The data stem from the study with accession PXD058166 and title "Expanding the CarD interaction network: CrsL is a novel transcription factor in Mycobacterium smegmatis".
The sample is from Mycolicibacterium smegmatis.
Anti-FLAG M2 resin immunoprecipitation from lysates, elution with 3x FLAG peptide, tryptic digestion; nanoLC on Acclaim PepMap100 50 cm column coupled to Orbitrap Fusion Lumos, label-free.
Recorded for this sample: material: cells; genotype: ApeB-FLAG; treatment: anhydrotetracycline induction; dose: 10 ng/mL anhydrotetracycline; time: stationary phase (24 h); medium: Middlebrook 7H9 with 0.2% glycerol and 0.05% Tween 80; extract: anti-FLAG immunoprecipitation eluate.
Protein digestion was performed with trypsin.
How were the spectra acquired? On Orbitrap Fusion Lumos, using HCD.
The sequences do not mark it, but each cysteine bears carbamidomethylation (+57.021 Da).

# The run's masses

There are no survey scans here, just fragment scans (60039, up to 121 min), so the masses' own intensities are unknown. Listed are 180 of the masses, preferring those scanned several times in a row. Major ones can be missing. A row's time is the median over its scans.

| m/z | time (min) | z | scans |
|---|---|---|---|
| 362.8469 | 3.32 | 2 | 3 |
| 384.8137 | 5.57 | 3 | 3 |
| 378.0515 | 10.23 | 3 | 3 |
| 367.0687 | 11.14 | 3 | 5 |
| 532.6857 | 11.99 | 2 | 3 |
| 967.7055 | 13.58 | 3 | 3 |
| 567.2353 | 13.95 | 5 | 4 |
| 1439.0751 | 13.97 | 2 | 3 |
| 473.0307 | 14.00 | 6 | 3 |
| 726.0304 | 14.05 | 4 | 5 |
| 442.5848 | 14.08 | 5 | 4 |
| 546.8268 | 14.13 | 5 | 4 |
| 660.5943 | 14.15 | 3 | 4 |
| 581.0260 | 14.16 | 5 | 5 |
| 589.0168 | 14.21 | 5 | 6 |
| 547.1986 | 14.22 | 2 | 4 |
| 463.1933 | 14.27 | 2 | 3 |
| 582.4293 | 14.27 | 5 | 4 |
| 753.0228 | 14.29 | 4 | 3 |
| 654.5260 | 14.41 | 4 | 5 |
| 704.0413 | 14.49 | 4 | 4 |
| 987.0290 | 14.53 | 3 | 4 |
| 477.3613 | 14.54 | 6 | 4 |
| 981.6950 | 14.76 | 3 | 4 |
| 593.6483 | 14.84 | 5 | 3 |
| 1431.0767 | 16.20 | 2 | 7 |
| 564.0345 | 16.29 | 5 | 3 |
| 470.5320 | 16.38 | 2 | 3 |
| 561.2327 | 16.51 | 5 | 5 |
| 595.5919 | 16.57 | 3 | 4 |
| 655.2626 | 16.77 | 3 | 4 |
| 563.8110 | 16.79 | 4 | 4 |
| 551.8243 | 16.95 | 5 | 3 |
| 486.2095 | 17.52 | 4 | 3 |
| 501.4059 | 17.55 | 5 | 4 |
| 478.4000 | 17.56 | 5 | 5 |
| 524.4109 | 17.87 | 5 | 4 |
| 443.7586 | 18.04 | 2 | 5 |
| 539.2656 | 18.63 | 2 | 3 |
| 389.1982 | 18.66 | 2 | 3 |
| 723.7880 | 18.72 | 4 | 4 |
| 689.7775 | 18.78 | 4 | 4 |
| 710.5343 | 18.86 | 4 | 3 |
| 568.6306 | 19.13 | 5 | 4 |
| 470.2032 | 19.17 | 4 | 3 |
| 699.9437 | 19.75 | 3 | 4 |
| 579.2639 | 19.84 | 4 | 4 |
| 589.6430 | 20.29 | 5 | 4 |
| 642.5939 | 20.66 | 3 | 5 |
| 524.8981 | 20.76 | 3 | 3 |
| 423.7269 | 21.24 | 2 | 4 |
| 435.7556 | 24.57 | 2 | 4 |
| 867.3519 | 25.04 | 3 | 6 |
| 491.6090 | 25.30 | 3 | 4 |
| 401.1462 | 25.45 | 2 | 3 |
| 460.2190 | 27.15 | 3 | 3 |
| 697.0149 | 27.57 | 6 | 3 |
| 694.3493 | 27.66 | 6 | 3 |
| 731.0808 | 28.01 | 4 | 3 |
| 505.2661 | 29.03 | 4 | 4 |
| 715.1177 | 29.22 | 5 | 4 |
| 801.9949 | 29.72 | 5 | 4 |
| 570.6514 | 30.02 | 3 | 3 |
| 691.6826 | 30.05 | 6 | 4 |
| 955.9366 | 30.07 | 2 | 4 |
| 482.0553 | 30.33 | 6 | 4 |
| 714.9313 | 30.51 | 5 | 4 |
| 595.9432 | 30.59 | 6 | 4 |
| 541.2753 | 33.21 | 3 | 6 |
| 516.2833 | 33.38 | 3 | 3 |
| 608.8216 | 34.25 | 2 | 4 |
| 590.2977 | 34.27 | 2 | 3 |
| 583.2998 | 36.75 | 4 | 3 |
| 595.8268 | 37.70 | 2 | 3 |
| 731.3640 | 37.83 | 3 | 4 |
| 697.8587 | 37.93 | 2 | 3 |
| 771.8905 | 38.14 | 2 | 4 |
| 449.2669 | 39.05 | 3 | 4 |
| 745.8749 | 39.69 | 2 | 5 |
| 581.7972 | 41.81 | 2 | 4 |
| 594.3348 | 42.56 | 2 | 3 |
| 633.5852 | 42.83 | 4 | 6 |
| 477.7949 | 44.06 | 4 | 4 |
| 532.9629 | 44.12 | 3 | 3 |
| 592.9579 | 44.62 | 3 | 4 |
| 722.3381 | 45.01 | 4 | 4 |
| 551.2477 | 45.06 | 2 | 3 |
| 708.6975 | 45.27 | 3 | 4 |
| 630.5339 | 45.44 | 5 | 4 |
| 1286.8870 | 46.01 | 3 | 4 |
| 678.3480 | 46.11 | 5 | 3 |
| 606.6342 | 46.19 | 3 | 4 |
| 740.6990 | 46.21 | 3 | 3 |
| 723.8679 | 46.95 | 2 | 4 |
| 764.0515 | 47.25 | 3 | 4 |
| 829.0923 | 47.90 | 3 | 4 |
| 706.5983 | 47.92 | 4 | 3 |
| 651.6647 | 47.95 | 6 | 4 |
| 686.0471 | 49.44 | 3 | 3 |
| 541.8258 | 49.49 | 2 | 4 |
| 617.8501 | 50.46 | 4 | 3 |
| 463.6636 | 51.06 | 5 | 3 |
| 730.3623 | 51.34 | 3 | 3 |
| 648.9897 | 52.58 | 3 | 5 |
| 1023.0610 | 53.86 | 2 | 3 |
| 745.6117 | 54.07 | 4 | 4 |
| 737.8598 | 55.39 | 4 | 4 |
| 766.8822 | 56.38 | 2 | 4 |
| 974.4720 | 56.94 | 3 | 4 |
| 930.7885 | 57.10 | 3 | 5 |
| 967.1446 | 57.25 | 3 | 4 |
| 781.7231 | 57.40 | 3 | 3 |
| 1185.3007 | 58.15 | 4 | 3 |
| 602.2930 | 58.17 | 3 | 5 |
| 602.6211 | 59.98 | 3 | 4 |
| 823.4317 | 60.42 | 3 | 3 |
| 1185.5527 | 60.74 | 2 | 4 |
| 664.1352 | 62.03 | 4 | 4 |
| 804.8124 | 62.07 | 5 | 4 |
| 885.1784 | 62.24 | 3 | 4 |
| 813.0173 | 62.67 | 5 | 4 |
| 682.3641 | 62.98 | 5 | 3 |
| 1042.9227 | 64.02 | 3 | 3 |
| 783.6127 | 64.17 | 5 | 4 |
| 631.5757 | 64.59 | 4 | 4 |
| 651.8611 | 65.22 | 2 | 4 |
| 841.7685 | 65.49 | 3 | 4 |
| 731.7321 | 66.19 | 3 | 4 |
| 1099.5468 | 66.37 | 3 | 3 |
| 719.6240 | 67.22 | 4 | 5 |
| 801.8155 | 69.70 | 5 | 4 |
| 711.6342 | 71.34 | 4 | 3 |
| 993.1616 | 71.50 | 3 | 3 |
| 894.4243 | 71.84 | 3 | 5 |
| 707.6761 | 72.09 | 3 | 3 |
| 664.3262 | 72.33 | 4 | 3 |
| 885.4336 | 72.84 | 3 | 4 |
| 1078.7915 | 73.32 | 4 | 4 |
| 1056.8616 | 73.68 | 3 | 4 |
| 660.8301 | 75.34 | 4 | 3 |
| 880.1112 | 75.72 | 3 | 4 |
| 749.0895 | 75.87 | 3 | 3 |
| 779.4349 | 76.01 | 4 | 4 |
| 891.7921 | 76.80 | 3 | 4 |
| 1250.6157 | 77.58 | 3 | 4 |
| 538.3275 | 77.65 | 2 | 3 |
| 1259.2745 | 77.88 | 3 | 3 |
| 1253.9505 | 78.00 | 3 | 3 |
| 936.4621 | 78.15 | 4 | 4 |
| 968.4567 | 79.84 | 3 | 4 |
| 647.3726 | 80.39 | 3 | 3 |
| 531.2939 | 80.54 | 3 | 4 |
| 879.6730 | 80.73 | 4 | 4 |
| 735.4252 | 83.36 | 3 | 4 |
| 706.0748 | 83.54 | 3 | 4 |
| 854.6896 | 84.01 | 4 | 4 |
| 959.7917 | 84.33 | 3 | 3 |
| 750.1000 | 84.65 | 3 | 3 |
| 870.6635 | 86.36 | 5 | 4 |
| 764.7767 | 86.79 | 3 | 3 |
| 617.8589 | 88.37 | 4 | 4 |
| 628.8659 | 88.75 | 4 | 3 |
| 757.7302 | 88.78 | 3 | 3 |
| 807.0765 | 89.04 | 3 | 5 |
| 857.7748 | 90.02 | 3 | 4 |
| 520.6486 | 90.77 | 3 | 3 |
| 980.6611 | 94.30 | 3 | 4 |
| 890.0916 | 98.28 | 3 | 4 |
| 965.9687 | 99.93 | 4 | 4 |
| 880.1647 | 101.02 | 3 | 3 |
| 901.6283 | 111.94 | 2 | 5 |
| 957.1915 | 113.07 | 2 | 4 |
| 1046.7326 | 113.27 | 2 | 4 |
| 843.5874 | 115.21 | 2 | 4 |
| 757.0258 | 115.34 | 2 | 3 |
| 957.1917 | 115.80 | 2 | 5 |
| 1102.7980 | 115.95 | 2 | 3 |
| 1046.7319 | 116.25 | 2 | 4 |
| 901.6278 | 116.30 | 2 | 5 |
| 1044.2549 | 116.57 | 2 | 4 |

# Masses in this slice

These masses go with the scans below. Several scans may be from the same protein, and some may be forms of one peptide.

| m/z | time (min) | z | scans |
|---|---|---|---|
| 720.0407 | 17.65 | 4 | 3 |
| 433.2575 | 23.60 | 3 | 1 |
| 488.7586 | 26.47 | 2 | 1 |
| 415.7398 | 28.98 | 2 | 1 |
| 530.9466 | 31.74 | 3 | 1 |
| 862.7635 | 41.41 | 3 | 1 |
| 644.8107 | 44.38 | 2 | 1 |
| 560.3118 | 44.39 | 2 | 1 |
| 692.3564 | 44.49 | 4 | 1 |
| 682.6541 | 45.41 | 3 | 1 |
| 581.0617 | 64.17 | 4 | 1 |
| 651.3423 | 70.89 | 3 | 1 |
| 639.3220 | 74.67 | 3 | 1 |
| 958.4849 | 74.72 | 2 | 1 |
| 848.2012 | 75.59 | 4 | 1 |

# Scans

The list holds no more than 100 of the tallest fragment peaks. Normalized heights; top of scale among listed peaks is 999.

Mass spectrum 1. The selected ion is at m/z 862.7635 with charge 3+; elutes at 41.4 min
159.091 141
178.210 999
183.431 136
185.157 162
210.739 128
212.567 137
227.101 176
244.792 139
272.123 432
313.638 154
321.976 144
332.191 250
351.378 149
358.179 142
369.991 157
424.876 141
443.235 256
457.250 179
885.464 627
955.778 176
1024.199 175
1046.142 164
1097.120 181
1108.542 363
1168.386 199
Labelled peaks: 272.123 (b_3), 332.191 (y_4), 443.235 (y_9 2+), 885.464 (y_9)
Best hit: DGVVATVSAKPLDETGCPEVIDAGGK with an M+1 precursor
Confidence: 0.60
Other contenders: other [0.40]

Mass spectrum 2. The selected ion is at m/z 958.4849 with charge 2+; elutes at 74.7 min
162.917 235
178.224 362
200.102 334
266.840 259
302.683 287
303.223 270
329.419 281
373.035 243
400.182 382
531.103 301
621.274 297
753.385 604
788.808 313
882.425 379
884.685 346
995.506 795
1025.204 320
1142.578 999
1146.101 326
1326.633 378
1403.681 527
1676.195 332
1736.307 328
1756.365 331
Labelled peaks: 200.102 (b_2), 400.182 (b_4), 753.385 (y_7), 882.425 (y_8), 995.506 (y_9), 1142.578 (y_10), 1403.681 (y_12)
Best hit: AQEALNFFLESSSLFGR
Confidence: 0.90

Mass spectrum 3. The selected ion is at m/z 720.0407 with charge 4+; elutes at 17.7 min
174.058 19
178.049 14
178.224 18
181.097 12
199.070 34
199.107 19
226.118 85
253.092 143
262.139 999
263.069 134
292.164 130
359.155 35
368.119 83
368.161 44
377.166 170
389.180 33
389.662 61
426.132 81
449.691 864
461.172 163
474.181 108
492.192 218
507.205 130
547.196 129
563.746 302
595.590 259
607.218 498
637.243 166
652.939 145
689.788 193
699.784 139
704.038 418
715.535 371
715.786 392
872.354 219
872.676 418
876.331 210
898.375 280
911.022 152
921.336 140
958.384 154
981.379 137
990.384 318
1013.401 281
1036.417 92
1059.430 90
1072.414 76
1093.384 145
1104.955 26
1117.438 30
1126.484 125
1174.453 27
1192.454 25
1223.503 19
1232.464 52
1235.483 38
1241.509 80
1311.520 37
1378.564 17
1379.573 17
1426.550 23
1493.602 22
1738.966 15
Labelled peaks: nothing assigned
Best hit: unidentified

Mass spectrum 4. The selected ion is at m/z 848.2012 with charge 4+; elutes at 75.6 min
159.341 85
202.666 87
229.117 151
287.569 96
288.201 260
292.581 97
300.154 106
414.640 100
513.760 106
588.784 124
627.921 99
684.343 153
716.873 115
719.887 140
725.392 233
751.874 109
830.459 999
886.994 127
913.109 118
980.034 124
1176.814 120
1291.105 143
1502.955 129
Labelled peaks: 229.117 (internal ID), 288.201 (y_2), 300.154 (internal AID), 588.784 (b_10 2+), 684.343 (y_6), 716.873 (y_14-NH3 2+), 725.392 (y_14 2+), 830.459 (y_16 2+), 886.994 (y_17 2+), 980.034 (y_19 2+)
Best hit: KTWSNPAEYVAAIDALPLGPNIASLLGHSDLR
Confidence: 0.60
Other contenders: other [0.40]

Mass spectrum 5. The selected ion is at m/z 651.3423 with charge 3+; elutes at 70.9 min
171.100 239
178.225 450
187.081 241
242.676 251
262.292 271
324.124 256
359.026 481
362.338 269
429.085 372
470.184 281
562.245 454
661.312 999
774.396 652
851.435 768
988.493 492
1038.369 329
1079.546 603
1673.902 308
Labelled peaks: 562.245 (y_5), 661.312 (y_6), 774.396 (y_7), 851.435 (b_8), 988.493 (y_9), 1079.546 (b_10)
Best hit: GIHPLDAFLDVLVDNGEK
Confidence: 0.90

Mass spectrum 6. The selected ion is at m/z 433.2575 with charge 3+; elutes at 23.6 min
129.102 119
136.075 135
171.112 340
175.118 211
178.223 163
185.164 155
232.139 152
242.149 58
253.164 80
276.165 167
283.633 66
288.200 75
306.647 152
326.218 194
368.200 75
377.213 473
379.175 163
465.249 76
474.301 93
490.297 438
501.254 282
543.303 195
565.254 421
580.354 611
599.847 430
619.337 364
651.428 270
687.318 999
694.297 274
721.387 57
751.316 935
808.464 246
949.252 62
Labelled peaks: 175.118 (y_1), 185.164 (a_2), 253.164 (b_5-H2O 2+), 276.165 (y_2), 368.200 (internal RPGG), 377.213 (y_3), 465.249 (y_9 2+), 490.297 (y_4), 543.303 (y_10 2+), 580.354 (b_6), 599.847 (y_11 2+), 619.337 (y_5), 808.464 (b_8)
Best hit: VLRPGGVELTTR
Confidence: 0.99

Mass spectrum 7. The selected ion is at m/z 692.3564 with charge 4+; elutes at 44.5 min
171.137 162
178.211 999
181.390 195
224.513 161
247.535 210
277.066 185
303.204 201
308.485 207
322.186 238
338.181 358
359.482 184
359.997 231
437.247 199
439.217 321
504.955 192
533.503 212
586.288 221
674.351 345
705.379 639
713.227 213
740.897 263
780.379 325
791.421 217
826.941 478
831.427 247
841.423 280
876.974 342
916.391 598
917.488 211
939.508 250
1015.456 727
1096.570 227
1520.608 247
Labelled peaks: 322.186 (y_2), 338.181 (y_6-H2O 2+), 705.379 (y_13 2+), 740.897 (y_14 2+), 791.421 (y_15 2+), 826.941 (y_16 2+), 916.391 (b_8), 917.488 (y_18-NH3 2+), 939.508 (y_8), 1015.456 (b_9)
Best hit: MVNRNDDAVVATAVNGTVVFGKGEFR
Confidence: 0.90

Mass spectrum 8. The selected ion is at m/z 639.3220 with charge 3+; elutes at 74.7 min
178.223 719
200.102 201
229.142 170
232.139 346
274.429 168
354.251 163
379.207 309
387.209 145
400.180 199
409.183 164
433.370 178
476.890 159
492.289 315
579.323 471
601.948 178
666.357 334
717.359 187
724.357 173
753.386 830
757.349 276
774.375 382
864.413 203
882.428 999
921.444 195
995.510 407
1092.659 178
Same neutral mass as scan 2, at another charge and at about the same time. Recurring here: scan 2's b_2, b_4, y_7, y_8 and y_9.
Labelled peaks: 200.102 (b_2), 232.139 (y_2), 379.207 (y_3), 400.180 (b_4), 409.183 (internal NFF), 492.289 (y_4), 579.323 (y_5), 666.357 (y_6), 753.386 (y_7), 757.349 (b_7-NH3), 774.375 (b_7), 864.413 (y_8-H2O), 882.428 (y_8), 921.444 (b_8), 995.510 (y_9)
Best hit: AQEALNFFLESSSLFGR
Confidence: 0.99

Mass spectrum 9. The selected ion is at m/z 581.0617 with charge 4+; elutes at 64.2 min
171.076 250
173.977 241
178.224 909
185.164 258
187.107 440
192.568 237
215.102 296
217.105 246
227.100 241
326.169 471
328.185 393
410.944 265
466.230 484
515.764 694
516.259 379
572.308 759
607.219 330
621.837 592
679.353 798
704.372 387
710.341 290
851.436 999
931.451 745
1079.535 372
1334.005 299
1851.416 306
Relative to scan 5, this peptide measures about 369.21 Da heavier. The peaks in common include scan 5's b_8 and b_10. Shifted by that mass: that scan's y_5 to 931.451 (y_8 here).
Labelled peaks: 187.107 (internal DV-CO), 215.102 (internal DV), 326.169 (internal PLD), 328.185 (internal LDV), 466.230 (y_8 2+), 515.764 (y_9 2+), 572.308 (y_10 2+), 621.837 (y_11 2+), 679.353 (y_12 2+), 704.372 (b_7), 851.436 (b_8), 931.451 (y_8), 1079.535 (b_10)
Best hit: GIHPLDAFLDVLVDNGEKNVR
Confidence: 0.90

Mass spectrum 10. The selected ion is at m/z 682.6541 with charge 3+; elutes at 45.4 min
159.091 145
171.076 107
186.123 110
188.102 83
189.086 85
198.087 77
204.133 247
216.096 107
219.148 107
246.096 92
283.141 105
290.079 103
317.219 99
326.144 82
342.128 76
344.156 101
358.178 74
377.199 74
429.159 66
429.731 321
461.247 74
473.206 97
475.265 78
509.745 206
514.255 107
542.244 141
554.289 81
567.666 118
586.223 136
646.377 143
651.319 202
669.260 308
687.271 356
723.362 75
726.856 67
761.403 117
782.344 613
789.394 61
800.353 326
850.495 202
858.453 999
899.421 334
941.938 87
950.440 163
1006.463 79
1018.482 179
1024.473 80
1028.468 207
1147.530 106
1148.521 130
Labelled peaks: 186.123 (y_2-H2O), 204.133 (y_2), 290.079 (internal EC), 317.219 (y_3), 342.128 (internal PDE), 429.159 (internal PDES), 429.731 (y_8 2+), 509.745 (y_9 2+), 542.244 (internal PDESL), 586.223 (b_5), 646.377 (y_6), 669.260 (b_6-H2O), 687.271 (b_6), 761.403 (y_7), 782.344 (b_7-H2O), 800.353 (b_7), 858.453 (y_8), 899.421 (b_8), 1018.482 (y_9), 1028.468 (b_9), 1147.530 (y_10)
Best hit: DFHDATIVECPDESLIGK
Confidence: 0.99

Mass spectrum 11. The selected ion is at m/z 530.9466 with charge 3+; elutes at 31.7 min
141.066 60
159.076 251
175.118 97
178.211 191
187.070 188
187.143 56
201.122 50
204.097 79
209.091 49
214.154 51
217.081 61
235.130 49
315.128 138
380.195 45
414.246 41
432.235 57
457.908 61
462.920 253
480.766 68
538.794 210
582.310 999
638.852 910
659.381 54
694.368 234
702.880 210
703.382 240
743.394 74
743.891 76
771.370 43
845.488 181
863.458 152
Labelled peaks: 159.076 (a_2), 175.118 (y_1), 187.070 (b_2), 201.122 (internal LS), 315.128 (b_3), 414.246 (internal LSGR), 432.235 (y_7 2+), 538.794 (y_9 2+), 582.310 (y_10 2+), 638.852 (y_11 2+), 694.368 (y_12-NH3 2+), 702.880 (y_12 2+), 703.382 (y_12 2+ isotope), 863.458 (y_7)
Best hit: DAQLSGRPFLTTER
Confidence: 0.90

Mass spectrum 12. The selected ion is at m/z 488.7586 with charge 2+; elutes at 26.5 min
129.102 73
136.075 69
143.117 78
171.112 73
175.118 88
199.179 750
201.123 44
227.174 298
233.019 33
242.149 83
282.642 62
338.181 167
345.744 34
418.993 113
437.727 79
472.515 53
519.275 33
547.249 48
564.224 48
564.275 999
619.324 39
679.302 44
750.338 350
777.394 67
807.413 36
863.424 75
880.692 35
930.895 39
Labelled peaks: 136.075 (imm. Y), 175.118 (y_1), 199.179 (a_2), 227.174 (b_2), 282.642 (y_4 2+), 338.181 (y_2), 547.249 (y_4-NH3), 564.275 (y_4), 679.302 (y_5), 750.338 (y_6), 863.424 (y_7)
Best hit: LLADPEYR
Confidence: 0.99

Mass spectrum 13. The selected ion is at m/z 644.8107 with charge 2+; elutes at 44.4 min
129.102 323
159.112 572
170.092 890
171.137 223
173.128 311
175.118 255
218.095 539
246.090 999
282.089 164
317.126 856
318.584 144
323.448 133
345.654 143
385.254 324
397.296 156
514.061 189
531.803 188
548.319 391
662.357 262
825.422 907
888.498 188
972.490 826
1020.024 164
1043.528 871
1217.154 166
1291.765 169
Labelled peaks: 175.118 (y_1), 218.095 (a_2), 246.090 (b_2), 317.126 (b_3), 385.254 (y_3), 548.319 (y_4), 662.357 (y_5), 825.422 (y_6), 972.490 (y_7), 1043.528 (y_8)
Best hit: NMAFYNYPLR
Confidence: 0.99

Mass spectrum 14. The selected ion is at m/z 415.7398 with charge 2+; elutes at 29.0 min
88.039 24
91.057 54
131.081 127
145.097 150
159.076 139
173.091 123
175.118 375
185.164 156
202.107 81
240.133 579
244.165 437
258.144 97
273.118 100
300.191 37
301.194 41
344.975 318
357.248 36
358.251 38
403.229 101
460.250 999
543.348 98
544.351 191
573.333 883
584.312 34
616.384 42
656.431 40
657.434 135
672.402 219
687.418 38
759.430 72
Labelled peaks: 88.039 (imm. D), 131.081 (a_2), 159.076 (b_2), 175.118 (y_1), 240.133 (b_3-H2O), 258.144 (b_3), 273.118 (y_2-NH3), 300.191 (internal SVL), 403.229 (y_3), 460.250 (y_4), 573.333 (y_5), 672.402 (y_6), 759.430 (y_7)
Best hit: ASVLGLDR
Confidence: 0.99

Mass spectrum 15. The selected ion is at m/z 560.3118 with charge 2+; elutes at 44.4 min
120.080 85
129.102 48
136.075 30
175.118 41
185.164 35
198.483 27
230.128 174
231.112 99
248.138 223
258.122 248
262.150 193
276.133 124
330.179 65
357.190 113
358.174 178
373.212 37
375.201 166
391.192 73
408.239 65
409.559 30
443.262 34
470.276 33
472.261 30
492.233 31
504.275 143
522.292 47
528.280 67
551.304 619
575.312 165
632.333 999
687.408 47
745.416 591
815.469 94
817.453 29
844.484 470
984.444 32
Labelled peaks: 120.080 (imm. F), 175.118 (y_1), 248.138 (a_2), 258.122 (b_2-H2O), 262.150 (y_2), 276.133 (b_2), 357.190 (b_3-H2O), 358.174 (b_3-NH3), 373.212 (y_7 2+), 375.201 (b_3), 391.192 (y_3), 470.276 (b_4-H2O), 504.275 (y_4), 528.280 (b_5-NH3), 551.304 (precursor-H2O 2+), 575.312 (y_5), 632.333 (y_6), 745.416 (y_7), 844.484 (y_8)
Best hit: QFVLGALESR
Confidence: 0.99

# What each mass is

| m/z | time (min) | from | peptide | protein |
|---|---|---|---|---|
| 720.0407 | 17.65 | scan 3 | unassigned | - |
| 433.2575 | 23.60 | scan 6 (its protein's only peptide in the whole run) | VLRPGGVELTTR | SAM-dependent methyltransferase (I7GDW4) (rests on one peptide) |
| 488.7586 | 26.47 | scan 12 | LLADPEYR | D-amino acid aminohydrolase (I7FMA8) |
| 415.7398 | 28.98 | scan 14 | ASVLGLDR | D-amino acid aminohydrolase (I7FMA8) |
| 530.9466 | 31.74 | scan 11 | DAQLSGRPFLTTER | D-amino acid aminohydrolase (I7FMA8) |
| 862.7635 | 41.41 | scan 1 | DGVVATVSAKPLDETGCPEVIDAGGK with an M+1 precursor (uncertain) | D-amino acid aminohydrolase (I7FMA8), if the peptide is right |
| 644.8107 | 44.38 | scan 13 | NMAFYNYPLR | D-amino acid aminohydrolase (I7FMA8) |
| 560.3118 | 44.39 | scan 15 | QFVLGALESR | D-amino acid aminohydrolase (I7FMA8) |
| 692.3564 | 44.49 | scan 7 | MVNRNDDAVVATAVNGTVVFGKGEFR | D-amino acid aminohydrolase (I7FMA8) |
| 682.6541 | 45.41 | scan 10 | DFHDATIVECPDESLIGK | D-amino acid aminohydrolase (I7FMA8) |
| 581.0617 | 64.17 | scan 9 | GIHPLDAFLDVLVDNGEKNVR | D-amino acid aminohydrolase (I7FMA8) |
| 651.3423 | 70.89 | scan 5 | GIHPLDAFLDVLVDNGEK | D-amino acid aminohydrolase (I7FMA8) |
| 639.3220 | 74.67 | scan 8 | AQEALNFFLESSSLFGR | D-amino acid aminohydrolase (I7FMA8) |
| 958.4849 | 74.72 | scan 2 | AQEALNFFLESSSLFGR | D-amino acid aminohydrolase (I7FMA8) |
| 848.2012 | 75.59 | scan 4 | KTWSNPAEYVAAIDALPLGPNIASLLGHSDLR (uncertain) | D-amino acid aminohydrolase (I7FMA8), if the peptide is right |

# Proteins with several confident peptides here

- Scans 2, 5, 7, 8, 9, 10, 11, 12, 13, 14 and 15: 10 peptides of D-amino acid aminohydrolase (MSMEI_5982, I7FMA8). These scans cover residues 118-127, 160-167, 251-267, 348-355, 375-392, 402-422, 457-466, 473-486 and 543-568 of its 593 residues. Scans 1 and 4 may belong here too.